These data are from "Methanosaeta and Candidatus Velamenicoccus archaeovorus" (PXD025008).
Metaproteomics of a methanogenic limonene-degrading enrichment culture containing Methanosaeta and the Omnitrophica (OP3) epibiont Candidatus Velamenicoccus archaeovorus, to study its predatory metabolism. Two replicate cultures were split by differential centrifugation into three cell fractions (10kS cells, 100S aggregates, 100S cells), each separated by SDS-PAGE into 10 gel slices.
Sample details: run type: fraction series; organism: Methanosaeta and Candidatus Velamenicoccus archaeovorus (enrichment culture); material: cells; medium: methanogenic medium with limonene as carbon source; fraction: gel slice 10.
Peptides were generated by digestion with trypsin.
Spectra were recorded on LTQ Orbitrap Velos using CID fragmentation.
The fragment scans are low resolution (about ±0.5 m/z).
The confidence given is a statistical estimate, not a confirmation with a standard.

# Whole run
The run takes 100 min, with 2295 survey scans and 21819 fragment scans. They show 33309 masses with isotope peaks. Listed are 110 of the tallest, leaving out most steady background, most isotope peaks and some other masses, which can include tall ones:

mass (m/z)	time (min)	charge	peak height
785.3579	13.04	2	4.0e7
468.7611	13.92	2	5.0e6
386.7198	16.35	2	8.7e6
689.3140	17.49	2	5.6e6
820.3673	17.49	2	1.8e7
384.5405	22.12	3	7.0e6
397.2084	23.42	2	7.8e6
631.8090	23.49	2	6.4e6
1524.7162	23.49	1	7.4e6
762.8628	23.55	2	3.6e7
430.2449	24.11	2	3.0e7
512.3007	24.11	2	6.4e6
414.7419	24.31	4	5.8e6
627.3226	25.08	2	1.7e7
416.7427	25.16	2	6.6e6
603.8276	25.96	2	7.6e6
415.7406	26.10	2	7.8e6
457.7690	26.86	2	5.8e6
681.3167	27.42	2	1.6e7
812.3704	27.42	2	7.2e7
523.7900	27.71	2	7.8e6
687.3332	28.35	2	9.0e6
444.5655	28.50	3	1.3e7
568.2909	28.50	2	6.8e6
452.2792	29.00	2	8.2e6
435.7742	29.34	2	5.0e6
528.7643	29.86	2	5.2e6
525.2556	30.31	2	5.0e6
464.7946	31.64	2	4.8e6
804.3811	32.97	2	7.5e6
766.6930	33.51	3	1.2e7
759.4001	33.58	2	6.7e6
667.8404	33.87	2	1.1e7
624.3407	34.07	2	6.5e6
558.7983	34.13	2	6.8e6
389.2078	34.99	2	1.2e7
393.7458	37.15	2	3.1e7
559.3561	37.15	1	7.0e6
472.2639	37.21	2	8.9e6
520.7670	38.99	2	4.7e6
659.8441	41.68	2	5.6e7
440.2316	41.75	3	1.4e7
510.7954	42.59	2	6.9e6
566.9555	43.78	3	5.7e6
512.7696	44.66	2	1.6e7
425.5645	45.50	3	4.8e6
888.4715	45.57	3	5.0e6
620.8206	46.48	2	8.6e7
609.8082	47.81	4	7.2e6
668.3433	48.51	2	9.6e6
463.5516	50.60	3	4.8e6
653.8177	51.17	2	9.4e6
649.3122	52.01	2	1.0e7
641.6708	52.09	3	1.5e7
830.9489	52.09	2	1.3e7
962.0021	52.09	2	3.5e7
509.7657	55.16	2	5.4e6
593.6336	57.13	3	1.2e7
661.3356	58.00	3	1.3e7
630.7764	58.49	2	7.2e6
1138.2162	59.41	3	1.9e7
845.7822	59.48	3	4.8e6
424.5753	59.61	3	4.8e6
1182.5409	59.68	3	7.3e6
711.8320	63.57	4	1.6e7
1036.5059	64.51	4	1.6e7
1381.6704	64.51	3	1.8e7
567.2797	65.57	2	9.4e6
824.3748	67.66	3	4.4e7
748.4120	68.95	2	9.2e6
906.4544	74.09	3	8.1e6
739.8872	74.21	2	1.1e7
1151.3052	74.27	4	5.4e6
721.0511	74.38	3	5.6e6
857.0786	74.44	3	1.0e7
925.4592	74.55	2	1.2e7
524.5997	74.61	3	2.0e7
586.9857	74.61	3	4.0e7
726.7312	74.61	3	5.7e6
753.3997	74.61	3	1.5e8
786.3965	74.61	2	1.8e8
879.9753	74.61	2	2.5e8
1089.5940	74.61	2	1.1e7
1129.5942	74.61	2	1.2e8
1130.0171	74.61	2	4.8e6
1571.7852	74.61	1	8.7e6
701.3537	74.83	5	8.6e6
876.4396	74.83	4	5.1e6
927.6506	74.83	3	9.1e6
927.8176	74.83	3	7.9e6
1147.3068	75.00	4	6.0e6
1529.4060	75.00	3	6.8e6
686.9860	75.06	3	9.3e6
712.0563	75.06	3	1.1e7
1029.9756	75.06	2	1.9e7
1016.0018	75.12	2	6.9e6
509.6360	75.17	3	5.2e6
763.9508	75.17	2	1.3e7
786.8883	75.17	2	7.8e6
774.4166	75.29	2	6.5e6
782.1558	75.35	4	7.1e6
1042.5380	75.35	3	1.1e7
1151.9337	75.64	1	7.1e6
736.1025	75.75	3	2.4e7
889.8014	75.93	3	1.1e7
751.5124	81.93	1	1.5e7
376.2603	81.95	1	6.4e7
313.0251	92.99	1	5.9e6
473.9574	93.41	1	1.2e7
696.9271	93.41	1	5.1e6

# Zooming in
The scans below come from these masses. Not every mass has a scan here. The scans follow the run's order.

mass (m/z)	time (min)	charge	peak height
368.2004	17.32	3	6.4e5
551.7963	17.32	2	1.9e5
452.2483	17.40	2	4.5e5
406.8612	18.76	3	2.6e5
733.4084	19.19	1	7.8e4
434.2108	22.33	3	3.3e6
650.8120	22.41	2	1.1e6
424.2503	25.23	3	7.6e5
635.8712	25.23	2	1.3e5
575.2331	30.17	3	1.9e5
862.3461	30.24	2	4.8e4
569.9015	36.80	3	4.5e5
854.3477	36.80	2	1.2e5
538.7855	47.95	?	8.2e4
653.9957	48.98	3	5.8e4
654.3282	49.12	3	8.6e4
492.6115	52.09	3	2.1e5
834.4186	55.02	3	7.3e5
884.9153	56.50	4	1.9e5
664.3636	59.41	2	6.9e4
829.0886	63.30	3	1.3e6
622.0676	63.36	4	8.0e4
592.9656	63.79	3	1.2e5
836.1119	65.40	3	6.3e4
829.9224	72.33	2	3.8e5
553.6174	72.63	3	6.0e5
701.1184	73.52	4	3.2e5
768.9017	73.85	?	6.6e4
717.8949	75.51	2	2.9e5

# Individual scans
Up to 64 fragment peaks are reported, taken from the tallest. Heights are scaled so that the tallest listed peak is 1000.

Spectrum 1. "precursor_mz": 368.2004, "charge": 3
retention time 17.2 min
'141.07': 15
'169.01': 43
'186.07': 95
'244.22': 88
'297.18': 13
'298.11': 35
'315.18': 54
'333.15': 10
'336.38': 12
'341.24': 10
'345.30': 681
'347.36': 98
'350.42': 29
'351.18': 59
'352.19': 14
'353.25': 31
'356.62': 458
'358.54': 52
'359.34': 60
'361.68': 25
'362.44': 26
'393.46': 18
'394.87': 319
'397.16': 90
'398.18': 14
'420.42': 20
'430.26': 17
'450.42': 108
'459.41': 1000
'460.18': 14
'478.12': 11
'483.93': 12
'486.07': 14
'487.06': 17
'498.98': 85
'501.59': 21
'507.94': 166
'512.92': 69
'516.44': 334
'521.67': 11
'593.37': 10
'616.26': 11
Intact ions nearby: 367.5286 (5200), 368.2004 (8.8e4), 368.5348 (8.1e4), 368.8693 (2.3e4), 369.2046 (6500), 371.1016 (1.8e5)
Plausible peptides:
  ANEVSDAIRK [0.99]
Ions assigned:
244.22  y(4)++
345.30  y(6)++
394.87  y(7)++
459.41  y(8)++
516.44  y(9)++
186.07  b(2)
315.18  b(3)
450.42  y(8)-H2O++
169.01  b(2)-NH3
298.11  b(3)-NH3
397.16  b(4)-NH3
362.44  precursor-H2O+++
398.18  b(4)-NH3 13C

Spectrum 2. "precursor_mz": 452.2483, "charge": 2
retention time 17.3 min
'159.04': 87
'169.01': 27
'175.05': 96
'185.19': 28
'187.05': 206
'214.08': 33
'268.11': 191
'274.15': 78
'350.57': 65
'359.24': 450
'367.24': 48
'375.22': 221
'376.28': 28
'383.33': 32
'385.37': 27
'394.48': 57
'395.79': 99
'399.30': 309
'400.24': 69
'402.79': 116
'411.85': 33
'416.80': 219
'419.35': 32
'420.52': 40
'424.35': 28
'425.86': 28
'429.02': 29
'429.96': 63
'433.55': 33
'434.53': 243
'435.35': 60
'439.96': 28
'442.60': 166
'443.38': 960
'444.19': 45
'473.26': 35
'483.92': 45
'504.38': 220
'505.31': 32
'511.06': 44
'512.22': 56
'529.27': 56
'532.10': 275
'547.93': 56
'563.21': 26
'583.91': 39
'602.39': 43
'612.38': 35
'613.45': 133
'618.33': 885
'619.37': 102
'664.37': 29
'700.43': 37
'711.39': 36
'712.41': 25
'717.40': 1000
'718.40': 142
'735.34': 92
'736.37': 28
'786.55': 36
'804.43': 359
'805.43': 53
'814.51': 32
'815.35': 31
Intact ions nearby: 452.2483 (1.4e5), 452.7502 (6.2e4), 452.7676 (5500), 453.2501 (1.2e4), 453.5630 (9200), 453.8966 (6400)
Plausible peptides:
  VSVNETVR [0.99]
Ions assigned:
175.05  y(1)
274.15  y(2)
375.22  y(3)
504.38  y(4)
618.33  y(5)
717.40  y(6)
359.24  y(6)++
804.43  y(7)
402.79  y(7)++
187.05  b(2)
400.24  b(4)
529.27  b(5)
700.43  y(6)-NH3
169.01  b(2)-H2O
268.11  b(3)-H2O
512.22  b(5)-NH3
612.38  b(6)-H2O
711.39  b(7)-H2O
159.04  a(2)
443.38  precursor-H2O++
376.28  y(3) 13C
505.31  y(4) 13C
619.37  y(5) 13C
718.40  y(6) 13C
805.43  y(7) 13C

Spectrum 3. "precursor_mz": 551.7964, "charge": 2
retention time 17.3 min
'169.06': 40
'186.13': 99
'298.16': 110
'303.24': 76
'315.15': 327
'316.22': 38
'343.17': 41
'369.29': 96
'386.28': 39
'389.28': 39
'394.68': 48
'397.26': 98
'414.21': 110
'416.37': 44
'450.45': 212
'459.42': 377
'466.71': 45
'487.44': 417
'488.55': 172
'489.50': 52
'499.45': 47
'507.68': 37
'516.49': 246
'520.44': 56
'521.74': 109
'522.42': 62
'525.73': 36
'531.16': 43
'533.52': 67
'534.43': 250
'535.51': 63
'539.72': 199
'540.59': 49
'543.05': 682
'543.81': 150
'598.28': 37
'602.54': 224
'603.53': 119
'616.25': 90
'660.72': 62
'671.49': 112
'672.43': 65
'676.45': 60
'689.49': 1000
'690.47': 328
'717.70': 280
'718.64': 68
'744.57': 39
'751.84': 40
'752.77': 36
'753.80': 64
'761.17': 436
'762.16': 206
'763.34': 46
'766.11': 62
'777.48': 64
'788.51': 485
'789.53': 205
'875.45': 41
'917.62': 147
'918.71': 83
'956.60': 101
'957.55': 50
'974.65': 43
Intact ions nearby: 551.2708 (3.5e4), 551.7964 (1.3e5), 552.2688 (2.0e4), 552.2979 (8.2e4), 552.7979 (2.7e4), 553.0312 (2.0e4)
Same neutral mass as scan 1, at another charge and at about the same time. Shared peaks include scan 1's b(2), b(3), y(8)++ and y(9)++.
Plausible peptides:
  ANEVSDAIRK [0.99]
Ions assigned:
303.24  y(2)
416.37  y(3)
487.44  y(4)
602.54  y(5)
689.49  y(6)
788.51  y(7)
917.62  y(8)
459.42  y(8)++
516.49  y(9)++
186.13  b(2)
315.15  b(3)
414.21  b(4)
616.25  b(6)
956.60  b(9)
671.49  y(6)-H2O
450.45  y(8)-H2O++
169.06  b(2)-NH3
298.16  b(3)-NH3
397.26  b(4)-NH3
598.28  b(6)-H2O
386.28  a(4)
543.05  precursor-H2O++
488.55  y(4) 13C
690.47  y(6) 13C
789.53  y(7) 13C
918.71  y(8) 13C
957.55  b(9) 13C

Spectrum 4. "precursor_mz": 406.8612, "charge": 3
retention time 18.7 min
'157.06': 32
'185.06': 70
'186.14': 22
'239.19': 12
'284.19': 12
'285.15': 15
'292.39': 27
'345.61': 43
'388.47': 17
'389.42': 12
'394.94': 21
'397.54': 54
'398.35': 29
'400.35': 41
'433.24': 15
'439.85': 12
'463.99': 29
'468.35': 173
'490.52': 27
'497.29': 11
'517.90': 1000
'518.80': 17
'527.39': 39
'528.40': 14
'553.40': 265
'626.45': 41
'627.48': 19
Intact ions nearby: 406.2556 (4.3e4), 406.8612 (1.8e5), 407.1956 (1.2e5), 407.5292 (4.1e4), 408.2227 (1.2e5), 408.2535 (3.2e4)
Plausible peptides:
  IAVGC(+71.04)DHGGYR [0.99]
Ions assigned:
468.35  y(8)++
517.90  y(9)++
345.61  y(9)+++
553.40  y(10)++
185.06  b(2)

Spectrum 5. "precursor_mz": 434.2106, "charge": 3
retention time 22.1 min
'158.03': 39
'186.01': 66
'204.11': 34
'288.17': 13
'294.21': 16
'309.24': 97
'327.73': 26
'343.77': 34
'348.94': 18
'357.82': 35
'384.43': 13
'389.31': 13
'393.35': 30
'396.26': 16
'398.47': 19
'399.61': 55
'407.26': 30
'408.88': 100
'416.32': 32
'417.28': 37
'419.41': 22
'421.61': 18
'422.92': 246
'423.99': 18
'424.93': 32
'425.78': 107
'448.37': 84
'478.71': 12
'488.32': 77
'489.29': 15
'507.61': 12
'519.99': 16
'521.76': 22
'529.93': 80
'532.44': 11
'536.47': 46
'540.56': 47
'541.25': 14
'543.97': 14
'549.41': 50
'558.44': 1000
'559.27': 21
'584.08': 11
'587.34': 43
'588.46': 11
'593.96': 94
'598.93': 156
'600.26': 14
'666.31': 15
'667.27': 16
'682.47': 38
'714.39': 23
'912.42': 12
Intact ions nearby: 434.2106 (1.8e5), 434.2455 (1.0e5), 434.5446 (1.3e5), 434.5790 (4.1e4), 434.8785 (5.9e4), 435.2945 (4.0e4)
Plausible peptides:
  NAGYYDGKIDGK [0.99]
Ions assigned:
204.11  y(2)
309.24  y(6)++
448.37  y(8)++
529.93  y(9)++
558.44  y(10)++
593.96  y(11)++
186.01  b(2)
714.39  y(7)-H2O
357.82  y(7)-H2O++
158.03  a(2)

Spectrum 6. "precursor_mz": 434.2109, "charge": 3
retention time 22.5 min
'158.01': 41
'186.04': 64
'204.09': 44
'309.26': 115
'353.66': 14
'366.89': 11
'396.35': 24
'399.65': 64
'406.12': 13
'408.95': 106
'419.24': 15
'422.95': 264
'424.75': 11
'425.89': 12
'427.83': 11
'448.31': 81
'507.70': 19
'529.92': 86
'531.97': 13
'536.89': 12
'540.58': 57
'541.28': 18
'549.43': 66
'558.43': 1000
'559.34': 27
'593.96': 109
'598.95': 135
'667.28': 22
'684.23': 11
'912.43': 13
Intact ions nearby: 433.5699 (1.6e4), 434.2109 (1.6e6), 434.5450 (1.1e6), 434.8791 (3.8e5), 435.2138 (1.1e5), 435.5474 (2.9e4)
Same precursor as scan 5 and at about the same time. Shared peaks include that scan's y(2), y(6)++, y(8)++, y(9)++, y(10)++ and y(11)++.
Plausible peptides:
  NAGYYDGKIDGK [0.99]
Ions assigned:
204.09  y(2)
309.26  y(6)++
448.31  y(8)++
529.92  y(9)++
558.43  y(10)++
593.96  y(11)++
396.35  y(11)+++
684.23  b(6)
667.28  b(6)-NH3
158.01  a(2)

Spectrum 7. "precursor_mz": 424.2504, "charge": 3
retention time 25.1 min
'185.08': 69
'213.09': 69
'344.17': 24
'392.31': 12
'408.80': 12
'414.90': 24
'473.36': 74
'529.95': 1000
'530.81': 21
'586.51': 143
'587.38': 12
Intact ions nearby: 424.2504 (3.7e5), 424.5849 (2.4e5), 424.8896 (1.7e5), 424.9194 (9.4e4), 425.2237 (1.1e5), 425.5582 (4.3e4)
Plausible peptides:
  VLIEESRPLSK [0.99]
Ions assigned:
344.17  y(6)++
473.36  y(8)++
529.95  y(9)++
586.51  y(10)++
213.09  b(2)
185.08  a(2)

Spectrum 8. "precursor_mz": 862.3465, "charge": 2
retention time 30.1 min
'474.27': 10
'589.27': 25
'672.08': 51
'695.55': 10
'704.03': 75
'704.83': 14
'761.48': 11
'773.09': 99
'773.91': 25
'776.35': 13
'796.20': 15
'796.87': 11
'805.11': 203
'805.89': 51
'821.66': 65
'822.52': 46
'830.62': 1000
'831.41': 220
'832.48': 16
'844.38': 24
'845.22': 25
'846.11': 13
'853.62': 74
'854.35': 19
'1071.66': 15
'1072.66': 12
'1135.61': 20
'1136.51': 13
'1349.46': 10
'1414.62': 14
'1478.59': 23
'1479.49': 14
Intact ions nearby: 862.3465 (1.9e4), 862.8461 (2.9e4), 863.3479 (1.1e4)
Plausible peptides:
  DSDRDYFM(+15.99)SSEEAR [0.99]
Ions assigned:
1135.61  y(9)
704.03  y(11)++
805.11  y(13)++
589.27  b(5)
1478.59  b(12)
853.62  precursor-H2O++
1136.51  y(9) 13C
1479.49  b(12) 13C

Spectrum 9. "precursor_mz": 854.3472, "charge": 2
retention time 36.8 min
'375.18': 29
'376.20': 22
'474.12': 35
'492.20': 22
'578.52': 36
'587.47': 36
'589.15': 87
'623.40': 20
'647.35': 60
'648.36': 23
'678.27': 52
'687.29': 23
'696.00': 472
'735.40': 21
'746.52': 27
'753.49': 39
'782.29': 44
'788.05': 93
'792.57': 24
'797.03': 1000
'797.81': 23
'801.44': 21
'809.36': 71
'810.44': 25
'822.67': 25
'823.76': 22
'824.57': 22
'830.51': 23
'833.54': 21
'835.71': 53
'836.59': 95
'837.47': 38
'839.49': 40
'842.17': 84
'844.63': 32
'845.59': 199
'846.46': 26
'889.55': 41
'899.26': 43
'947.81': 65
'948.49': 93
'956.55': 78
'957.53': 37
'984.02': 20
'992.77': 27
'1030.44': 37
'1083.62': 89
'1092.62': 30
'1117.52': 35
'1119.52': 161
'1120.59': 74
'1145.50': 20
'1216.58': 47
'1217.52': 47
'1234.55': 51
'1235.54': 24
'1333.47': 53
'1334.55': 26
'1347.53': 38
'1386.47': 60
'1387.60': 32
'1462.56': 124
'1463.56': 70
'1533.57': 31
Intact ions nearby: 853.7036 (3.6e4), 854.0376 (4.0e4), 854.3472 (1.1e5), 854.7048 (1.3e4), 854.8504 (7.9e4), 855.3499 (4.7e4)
Against scan 8, this peptide measures about 16.00 Da lighter. Recurring here: scan 8's b(5). Moved by the same mass, divided by the ion's charge: that scan's b(12) to 1462.56, y(9) to 1119.52, y(11)++ to 696.00, y(13)++ to 797.03.
Plausible peptides:
  DSDRDYFMSSEEAR [0.99]
Ions assigned:
375.18  y(3)
678.27  y(6)
809.36  y(7)
956.55  y(8)
1119.52  y(9)
1234.55  y(10)
696.00  y(11)++
753.49  y(12)++
797.03  y(13)++
474.12  b(4)
589.15  b(5)
899.26  b(7)
1030.44  b(8)
1117.52  b(9)
1333.47  b(11)
1462.56  b(12)
1533.57  b(13)
1216.58  y(10)-H2O
788.05  y(13)-H2O++
735.40  b(6)-NH3
845.59  precursor-H2O++
810.44  y(7) 13C
957.53  y(8) 13C
1120.59  y(9) 13C
1235.54  y(10) 13C
1334.55  b(11) 13C
1463.56  b(12) 13C

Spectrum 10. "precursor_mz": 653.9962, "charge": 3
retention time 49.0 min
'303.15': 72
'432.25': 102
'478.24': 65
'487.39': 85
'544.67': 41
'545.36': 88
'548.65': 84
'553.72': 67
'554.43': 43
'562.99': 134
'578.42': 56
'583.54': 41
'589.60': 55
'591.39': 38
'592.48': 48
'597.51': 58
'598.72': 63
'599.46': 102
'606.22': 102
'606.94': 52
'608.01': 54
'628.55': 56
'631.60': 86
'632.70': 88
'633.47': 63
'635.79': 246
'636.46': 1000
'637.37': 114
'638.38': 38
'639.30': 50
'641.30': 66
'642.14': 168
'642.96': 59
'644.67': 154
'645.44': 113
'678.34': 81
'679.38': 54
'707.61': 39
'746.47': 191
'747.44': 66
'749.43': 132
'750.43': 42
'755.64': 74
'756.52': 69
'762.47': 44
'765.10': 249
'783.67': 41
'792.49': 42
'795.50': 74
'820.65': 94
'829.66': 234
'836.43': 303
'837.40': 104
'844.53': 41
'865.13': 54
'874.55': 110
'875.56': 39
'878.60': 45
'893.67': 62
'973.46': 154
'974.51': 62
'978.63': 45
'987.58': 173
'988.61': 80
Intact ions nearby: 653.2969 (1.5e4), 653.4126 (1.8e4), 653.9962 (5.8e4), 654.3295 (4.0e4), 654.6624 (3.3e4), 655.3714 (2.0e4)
Plausible peptides:
  RLITFDQLHSAMDEQR [0.99]
Ions assigned:
303.15  y(2)
432.25  y(3)
678.34  y(5)
749.43  y(6)
836.43  y(7)
973.46  y(8)
487.39  y(8)++
608.01  y(10)++
746.47  b(6)
874.55  b(7)
987.58  b(8)
562.99  b(9)++
642.14  b(11)++
707.61  b(12)++
765.10  b(13)++
829.66  b(14)++
820.65  b(14)-H2O++
747.44  b(6) 13C
750.43  y(6) 13C
837.40  y(7) 13C
875.56  b(7) 13C
974.51  y(8) 13C
988.61  b(8) 13C

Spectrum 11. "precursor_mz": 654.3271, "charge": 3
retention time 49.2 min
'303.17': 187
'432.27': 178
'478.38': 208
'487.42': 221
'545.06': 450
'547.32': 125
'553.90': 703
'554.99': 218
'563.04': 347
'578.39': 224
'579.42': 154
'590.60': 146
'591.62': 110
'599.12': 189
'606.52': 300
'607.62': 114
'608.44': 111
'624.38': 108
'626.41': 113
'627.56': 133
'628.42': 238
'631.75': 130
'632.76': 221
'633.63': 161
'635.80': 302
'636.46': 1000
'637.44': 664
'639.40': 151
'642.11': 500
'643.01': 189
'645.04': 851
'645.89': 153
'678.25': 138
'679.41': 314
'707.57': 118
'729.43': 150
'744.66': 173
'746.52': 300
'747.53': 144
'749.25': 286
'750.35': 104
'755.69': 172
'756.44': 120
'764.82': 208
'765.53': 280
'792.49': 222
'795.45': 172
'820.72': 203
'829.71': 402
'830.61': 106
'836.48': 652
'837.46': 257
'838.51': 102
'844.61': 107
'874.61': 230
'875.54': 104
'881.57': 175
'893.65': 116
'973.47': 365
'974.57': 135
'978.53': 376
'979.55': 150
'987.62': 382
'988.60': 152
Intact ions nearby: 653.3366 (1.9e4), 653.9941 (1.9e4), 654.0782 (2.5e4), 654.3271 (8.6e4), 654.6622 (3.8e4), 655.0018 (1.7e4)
Plausible peptides:
  RLITFDQLHSAMDEQR at M+1 [0.99]
Ions assigned:
303.17  y(2)
432.27  y(3)
547.32  y(4)
678.25  y(5)
749.25  y(6)
836.48  y(7)
973.47  y(8)
487.42  y(8)++
746.52  b(6)
874.61  b(7)
987.62  b(8)
563.04  b(9)++
606.52  b(10)++
642.11  b(11)++
707.57  b(12)++
829.71  b(14)++
729.43  b(6)-NH3
893.65  b(15)++ or y(15)-H2O++
747.53  b(6) 13C
750.35  y(6) 13C
837.46  y(7) 13C
875.54  b(7) 13C
974.57  y(8) 13C
988.60  b(8) 13C

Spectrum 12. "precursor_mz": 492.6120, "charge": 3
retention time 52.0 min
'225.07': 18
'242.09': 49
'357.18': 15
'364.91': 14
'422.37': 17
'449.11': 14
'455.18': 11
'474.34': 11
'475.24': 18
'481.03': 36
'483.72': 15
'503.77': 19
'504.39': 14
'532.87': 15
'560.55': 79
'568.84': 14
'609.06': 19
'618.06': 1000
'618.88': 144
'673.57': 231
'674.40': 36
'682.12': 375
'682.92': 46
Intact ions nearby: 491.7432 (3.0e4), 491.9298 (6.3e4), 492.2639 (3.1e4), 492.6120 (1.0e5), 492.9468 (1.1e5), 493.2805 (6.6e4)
Plausible peptides:
  IQDLYDRIQALK [0.99]
Ions assigned:
560.55  y(9)++
618.06  y(10)++
682.12  y(11)++

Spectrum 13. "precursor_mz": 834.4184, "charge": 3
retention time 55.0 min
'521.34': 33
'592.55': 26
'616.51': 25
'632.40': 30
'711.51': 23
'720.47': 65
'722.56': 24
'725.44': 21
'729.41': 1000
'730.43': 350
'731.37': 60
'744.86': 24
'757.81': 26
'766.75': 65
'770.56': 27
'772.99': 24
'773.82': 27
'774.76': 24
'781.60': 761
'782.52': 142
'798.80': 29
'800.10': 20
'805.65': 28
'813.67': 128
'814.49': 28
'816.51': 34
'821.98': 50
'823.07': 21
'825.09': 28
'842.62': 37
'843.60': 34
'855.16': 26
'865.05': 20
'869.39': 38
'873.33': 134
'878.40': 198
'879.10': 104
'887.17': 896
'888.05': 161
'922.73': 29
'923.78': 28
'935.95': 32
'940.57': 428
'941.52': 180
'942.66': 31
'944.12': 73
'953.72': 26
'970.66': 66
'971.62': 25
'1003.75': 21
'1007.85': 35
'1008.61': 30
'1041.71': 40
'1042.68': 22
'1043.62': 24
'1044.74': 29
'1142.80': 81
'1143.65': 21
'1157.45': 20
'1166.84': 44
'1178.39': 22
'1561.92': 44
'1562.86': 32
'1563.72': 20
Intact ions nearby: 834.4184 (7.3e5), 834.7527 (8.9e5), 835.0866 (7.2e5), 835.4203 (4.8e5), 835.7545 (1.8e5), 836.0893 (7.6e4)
Plausible peptides:
  GIDTTKNPIPFEM(+15.99)AQIPGPEMAK [0.65]
  AVDTTKNPIPFEM(+15.99)AQIPGPEMAK [0.25]
Ions assigned, assuming the first:
632.40  y(6)
729.41  y(7)
842.62  y(8)
970.66  y(9)
1041.71  y(10)
1561.92  y(14)
781.60  y(14)++
1007.85  y(18)++
616.51  b(6)
940.57  b(9)
1142.80  b(21)++
1178.39  b(22)++
711.51  y(7)-H2O
922.73  b(9)-H2O
941.52  b(9) 13C
971.62  y(9) 13C
1042.68  y(10) 13C
1562.86  y(14) 13C

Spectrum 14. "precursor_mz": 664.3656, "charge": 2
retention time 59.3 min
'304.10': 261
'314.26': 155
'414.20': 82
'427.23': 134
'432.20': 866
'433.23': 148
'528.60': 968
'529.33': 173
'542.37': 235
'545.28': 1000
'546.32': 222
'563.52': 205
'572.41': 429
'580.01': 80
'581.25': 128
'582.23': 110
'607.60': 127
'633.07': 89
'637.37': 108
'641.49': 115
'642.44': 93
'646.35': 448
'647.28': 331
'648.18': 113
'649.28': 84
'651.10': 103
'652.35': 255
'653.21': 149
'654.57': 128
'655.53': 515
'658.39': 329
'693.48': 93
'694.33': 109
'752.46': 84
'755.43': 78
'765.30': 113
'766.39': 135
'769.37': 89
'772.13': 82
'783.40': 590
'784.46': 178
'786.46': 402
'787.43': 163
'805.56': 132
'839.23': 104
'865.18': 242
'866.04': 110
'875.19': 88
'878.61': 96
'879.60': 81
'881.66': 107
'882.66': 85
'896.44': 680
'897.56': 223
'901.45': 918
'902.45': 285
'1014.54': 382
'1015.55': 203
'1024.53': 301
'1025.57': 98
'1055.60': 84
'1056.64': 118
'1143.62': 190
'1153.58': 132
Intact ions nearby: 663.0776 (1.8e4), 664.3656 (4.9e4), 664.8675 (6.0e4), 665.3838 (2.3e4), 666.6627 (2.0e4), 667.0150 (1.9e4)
Plausible peptides:
  LAELDQILQER [0.99]
Ions assigned:
304.10  y(2)
432.20  y(3)
545.28  y(4)
658.39  y(5)
786.46  y(6)
901.45  y(7)
1014.54  y(8)
1143.62  y(9)
572.41  y(9)++
314.26  b(3)
427.23  b(4)
542.37  b(5)
783.40  b(7)
896.44  b(8)
1024.53  b(9)
1153.58  b(10)
414.20  y(3)-H2O
769.37  y(6)-NH3
652.35  b(6)-H2O
765.30  b(7)-H2O
766.39  b(7)-NH3
755.43  a(7)
655.53  precursor-H2O++
433.23  y(3) 13C
546.32  y(4) 13C
784.46  b(7) 13C
787.43  y(6) 13C
897.56  b(8) 13C
902.45  y(7) 13C
1015.55  y(8) 13C
1025.57  b(9) 13C

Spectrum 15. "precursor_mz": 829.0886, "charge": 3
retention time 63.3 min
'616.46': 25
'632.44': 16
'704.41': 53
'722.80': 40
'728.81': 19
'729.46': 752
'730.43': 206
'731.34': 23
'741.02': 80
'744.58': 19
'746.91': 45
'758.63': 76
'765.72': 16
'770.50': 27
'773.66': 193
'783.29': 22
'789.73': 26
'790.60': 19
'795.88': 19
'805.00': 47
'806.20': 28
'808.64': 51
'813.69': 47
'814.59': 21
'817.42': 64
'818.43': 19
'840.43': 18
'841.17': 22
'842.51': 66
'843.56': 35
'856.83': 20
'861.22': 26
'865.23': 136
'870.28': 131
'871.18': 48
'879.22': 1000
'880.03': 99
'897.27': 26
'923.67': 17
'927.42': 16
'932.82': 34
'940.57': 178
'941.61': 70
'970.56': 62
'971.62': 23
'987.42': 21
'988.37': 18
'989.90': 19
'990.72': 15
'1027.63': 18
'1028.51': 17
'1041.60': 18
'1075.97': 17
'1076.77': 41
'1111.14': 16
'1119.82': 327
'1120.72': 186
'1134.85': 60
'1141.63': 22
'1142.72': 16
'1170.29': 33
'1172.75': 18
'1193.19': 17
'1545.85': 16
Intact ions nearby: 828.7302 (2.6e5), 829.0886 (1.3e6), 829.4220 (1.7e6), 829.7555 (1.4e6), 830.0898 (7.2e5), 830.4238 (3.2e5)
Plausible peptides:
  GIDTTKNPIPFEMAQIPGPEMAK [0.85]
Ions assigned:
729.46  y(7)
842.51  y(8)
970.56  y(9)
773.66  y(14)++
616.46  b(6)
940.57  b(9)
758.63  b(14)++
879.22  b(16)++
1134.85  b(21)++
1170.29  b(22)++
870.28  b(16)-H2O++ or y(16)-NH3++
843.56  y(8) 13C
941.61  b(9) 13C
971.62  y(9) 13C

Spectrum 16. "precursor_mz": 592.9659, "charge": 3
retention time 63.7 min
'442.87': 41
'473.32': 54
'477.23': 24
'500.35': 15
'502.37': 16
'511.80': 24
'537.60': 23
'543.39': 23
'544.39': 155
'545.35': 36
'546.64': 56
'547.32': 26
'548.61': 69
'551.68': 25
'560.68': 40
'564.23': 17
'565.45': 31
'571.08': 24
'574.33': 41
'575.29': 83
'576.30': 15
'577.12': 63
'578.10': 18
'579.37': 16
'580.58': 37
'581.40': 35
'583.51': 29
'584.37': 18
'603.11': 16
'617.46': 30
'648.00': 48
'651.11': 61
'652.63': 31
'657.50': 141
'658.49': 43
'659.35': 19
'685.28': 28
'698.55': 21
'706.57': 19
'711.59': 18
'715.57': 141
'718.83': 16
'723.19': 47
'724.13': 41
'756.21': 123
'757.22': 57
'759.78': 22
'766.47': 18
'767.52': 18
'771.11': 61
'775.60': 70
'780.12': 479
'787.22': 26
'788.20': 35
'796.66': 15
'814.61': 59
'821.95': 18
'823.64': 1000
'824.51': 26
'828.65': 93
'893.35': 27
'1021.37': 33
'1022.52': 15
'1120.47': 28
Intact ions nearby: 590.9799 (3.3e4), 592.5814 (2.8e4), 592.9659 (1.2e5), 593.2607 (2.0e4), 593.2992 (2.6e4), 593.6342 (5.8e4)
Plausible peptides:
  MSEEDWDKVLAVNLK [0.99]
Ions assigned:
473.32  y(4)
544.39  y(5)
657.50  y(6)
442.87  y(8)++
651.11  y(11)++
715.57  y(12)++
780.12  y(13)++
823.64  y(14)++
477.23  b(4)
893.35  b(7)
1021.37  b(8)
1120.47  b(9)
617.46  b(10)++
545.35  y(5) 13C
658.49  y(6) 13C
1022.52  b(8) 13C

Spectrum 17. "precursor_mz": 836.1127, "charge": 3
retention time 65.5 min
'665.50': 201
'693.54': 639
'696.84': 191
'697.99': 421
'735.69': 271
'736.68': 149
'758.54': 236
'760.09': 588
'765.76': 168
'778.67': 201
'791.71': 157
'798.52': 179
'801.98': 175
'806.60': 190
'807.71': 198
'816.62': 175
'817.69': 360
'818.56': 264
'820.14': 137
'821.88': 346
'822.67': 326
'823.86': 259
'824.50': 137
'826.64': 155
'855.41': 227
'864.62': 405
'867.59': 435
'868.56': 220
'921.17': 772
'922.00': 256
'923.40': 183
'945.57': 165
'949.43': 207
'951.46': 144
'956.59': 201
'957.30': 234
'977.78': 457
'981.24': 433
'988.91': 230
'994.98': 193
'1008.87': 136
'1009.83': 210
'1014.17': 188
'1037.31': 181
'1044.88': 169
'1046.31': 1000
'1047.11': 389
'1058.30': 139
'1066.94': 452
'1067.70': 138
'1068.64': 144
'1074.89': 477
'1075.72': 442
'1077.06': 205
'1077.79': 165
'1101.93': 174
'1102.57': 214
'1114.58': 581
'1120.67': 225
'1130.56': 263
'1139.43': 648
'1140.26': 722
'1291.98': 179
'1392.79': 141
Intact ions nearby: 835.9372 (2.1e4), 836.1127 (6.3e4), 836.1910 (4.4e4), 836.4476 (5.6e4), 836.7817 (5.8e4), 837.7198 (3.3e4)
Plausible peptides:
  STLLHILGGLDTPTHGEVFVDGAR at M+1 [0.99]
Ions assigned:
949.43  y(9)
693.54  y(13)++
864.62  y(17)++
921.17  y(18)++
977.78  y(19)++
1046.31  y(20)++
697.99  y(20)+++
665.50  b(6)
1120.67  b(11)
994.98  b(19)++
1044.88  b(20)++
1130.56  b(22)++
778.67  b(7) or b(15)++
798.52  b(16)-H2O++ or y(15)-H2O++
807.71  b(16)++ or y(15)++

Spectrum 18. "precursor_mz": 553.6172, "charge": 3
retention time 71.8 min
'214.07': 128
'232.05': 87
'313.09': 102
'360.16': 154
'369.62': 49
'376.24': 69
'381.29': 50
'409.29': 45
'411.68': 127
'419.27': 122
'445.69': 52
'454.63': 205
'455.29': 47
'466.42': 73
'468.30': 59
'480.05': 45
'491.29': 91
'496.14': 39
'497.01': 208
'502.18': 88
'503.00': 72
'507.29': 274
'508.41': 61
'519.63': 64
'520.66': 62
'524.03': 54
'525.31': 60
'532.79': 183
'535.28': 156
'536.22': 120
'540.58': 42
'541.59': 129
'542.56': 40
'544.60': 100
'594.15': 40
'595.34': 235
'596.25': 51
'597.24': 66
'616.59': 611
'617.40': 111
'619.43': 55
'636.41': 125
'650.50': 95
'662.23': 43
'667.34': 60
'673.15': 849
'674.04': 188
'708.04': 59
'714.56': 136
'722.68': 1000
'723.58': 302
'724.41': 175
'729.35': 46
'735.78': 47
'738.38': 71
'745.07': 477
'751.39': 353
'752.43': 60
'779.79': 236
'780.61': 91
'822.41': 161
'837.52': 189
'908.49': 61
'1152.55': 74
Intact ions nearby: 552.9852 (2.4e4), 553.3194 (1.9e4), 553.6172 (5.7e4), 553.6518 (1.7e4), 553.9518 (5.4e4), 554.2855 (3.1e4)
Plausible peptides:
  VAPVVEEIADEFQGR [0.99]
Ions assigned:
232.05  y(2)
360.16  y(3)
507.29  y(4)
636.41  y(5)
751.39  y(6)
376.24  y(6)++
822.41  y(7)
411.68  y(7)++
468.30  y(8)++
532.79  y(9)++
597.24  y(10)++
745.07  y(13)++
466.42  b(5)
595.34  b(6)
837.52  b(8)
419.27  b(8)++
908.49  b(9)
454.63  b(9)++
1152.55  b(11)
650.50  b(12)++
714.56  b(13)++
214.07  y(2)-H2O
508.41  y(4) 13C
596.25  b(6) 13C
752.43  y(6) 13C

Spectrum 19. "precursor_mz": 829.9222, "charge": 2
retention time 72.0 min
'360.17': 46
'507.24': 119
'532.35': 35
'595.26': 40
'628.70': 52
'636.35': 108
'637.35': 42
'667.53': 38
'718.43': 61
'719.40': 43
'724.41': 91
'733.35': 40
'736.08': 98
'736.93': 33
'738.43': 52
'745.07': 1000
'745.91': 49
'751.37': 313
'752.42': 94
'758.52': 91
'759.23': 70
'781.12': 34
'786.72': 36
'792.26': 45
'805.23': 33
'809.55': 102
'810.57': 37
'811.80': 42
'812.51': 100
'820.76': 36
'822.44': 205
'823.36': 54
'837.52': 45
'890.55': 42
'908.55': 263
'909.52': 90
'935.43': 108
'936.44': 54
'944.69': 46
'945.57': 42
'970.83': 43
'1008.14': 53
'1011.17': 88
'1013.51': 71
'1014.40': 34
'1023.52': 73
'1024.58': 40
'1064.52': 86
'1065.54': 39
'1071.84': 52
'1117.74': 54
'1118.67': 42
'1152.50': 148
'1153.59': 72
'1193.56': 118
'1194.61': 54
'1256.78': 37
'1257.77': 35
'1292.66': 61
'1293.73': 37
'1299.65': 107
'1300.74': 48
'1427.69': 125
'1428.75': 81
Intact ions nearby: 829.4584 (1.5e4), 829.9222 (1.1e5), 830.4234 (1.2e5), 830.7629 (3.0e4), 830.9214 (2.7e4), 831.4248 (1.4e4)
The same neutral mass as scan 18, at another charge and at about the same time. Shared peaks include that scan's b(9), b(11), y(3), y(4), y(5), y(6), y(7) and y(13)++.
Plausible peptides:
  VAPVVEEIADEFQGR [0.99]
Ions assigned:
360.17  y(3)
507.24  y(4)
636.35  y(5)
751.37  y(6)
822.44  y(7)
935.43  y(8)
1064.52  y(9)
1193.56  y(10)
1292.66  y(11)
745.07  y(13)++
595.26  b(6)
724.41  b(7)
837.52  b(8)
908.55  b(9)
1023.52  b(10)
1152.50  b(11)
1299.65  b(12)
1427.69  b(13)
733.35  y(6)-H2O
736.08  y(13)-H2O++
890.55  b(9)-H2O
809.55  a(8)
637.35  y(5) 13C
752.42  y(6) 13C
823.36  y(7) 13C
909.52  b(9) 13C
936.44  y(8) 13C
1024.58  b(10) 13C
1065.54  y(9) 13C
1153.59  b(11) 13C
1194.61  y(10) 13C
1293.73  y(11) 13C
1300.74  b(12) 13C
1428.75  b(13) 13C

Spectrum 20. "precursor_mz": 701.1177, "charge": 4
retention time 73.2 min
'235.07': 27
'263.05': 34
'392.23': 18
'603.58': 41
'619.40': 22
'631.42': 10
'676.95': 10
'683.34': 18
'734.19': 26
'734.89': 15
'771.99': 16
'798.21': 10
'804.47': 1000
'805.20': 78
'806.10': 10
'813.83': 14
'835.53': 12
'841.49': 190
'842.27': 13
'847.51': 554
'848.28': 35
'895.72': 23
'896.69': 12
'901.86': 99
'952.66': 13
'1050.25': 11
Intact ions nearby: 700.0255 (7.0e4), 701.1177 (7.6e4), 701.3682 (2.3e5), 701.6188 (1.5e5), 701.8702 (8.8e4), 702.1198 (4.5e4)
Plausible peptides:
  VYEPITPQEKENLLHDYLPFLSR [0.90]
Ions assigned:
619.40  y(5)
734.19  y(18)+++
804.47  y(20)+++
901.86  y(22)+++
263.05  b(2)
235.07  a(2)
847.51  y(21)+++ or b(21)+++

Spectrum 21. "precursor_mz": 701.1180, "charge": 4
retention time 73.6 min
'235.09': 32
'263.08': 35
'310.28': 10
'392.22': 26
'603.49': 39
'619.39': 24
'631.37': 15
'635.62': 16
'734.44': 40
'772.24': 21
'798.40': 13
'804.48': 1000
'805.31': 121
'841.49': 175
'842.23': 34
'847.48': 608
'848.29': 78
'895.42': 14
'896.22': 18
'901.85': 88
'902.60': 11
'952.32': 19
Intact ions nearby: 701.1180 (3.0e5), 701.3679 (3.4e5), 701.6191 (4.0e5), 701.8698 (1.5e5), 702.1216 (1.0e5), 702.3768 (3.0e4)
The same precursor as scan 20 and at about the same time. Shared peaks include that scan's b(2), y(5), y(20)+++ and y(22)+++.
Plausible peptides:
  VYEPITPQEKENLLHDYLPFLSR [0.90]
Ions assigned:
619.39  y(5)
804.48  y(20)+++
901.85  y(22)+++
263.08  b(2)
392.22  b(3)
235.09  a(2)
847.48  y(21)+++ or b(21)+++

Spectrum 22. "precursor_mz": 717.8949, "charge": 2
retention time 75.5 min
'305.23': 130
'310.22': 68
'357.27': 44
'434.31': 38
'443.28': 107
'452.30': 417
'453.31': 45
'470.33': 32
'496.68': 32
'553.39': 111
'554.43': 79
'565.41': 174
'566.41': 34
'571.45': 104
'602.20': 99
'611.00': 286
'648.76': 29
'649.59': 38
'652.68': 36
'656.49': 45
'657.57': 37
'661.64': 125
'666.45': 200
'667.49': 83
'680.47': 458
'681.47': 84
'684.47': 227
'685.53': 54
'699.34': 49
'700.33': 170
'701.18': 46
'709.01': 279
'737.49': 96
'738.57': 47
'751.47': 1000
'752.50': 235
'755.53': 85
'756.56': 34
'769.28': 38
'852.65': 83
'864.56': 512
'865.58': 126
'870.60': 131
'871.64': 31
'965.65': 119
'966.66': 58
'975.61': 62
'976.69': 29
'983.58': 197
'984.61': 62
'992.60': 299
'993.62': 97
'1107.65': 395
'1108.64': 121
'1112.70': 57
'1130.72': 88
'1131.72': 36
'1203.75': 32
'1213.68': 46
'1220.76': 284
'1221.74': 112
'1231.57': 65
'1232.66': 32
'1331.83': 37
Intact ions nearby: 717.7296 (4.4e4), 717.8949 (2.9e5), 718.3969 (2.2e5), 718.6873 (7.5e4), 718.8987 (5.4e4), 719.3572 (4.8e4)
Plausible peptides:
  LTLDQLADIFTGK [0.99]
Ions assigned:
305.23  y(3)
452.30  y(4)
565.41  y(5)
680.47  y(6)
751.47  y(7)
864.56  y(8)
992.60  y(9)
1107.65  y(10)
1220.76  y(11)
611.00  y(11)++
661.64  y(12)++
443.28  b(4)
571.45  b(5)
684.47  b(6)
755.53  b(7)
870.60  b(8)
983.58  b(9)
1130.72  b(10)
434.31  y(4)-H2O
975.61  y(9)-NH3
310.22  b(3)-H2O
553.39  b(5)-H2O
666.45  b(6)-H2O
737.49  b(7)-H2O
965.65  b(9)-H2O
1112.70  b(10)-H2O
1213.68  b(11)-H2O
656.49  a(6)
709.01  precursor-H2O++
453.31  y(4) 13C
566.41  y(5) 13C
667.49  b(6)-H2O 13C
681.47  y(6) 13C
685.53  b(6) 13C
752.50  y(7) 13C
756.56  b(7) 13C
865.58  y(8) 13C
871.64  b(8) 13C
976.69  y(9)-NH3 13C
984.61  b(9) 13C
993.62  y(9) 13C
1108.64  y(10) 13C
1131.72  b(10) 13C
1221.74  y(11) 13C

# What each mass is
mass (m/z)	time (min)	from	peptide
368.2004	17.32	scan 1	ANEVSDAIRK
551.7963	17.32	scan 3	ANEVSDAIRK
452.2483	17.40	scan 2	VSVNETVR
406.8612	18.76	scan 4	IAVGC(+71.04)DHGGYR
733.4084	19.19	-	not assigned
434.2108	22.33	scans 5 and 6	NAGYYDGKIDGK
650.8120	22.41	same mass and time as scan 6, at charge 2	NAGYYDGKIDGK
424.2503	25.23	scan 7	VLIEESRPLSK
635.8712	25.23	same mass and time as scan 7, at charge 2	VLIEESRPLSK
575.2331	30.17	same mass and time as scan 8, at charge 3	DSDRDYFM(+15.99)SSEEAR
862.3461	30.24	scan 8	DSDRDYFM(+15.99)SSEEAR
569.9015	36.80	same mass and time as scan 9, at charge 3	DSDRDYFMSSEEAR
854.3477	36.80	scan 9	DSDRDYFMSSEEAR
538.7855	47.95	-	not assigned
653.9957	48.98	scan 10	RLITFDQLHSAMDEQR
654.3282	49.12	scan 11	RLITFDQLHSAMDEQR at M+1
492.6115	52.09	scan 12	IQDLYDRIQALK
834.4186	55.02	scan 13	GIDTTKNPIPFEM(+15.99)AQIPGPEMAK (uncertain)
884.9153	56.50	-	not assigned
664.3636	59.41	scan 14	LAELDQILQER
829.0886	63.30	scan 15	GIDTTKNPIPFEMAQIPGPEMAK
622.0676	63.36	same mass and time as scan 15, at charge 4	GIDTTKNPIPFEMAQIPGPEMAK
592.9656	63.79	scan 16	MSEEDWDKVLAVNLK
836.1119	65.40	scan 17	STLLHILGGLDTPTHGEVFVDGAR at M+1
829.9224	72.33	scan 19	VAPVVEEIADEFQGR
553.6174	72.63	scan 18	VAPVVEEIADEFQGR
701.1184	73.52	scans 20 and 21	VYEPITPQEKENLLHDYLPFLSR
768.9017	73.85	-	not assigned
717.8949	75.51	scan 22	LTLDQLADIFTGK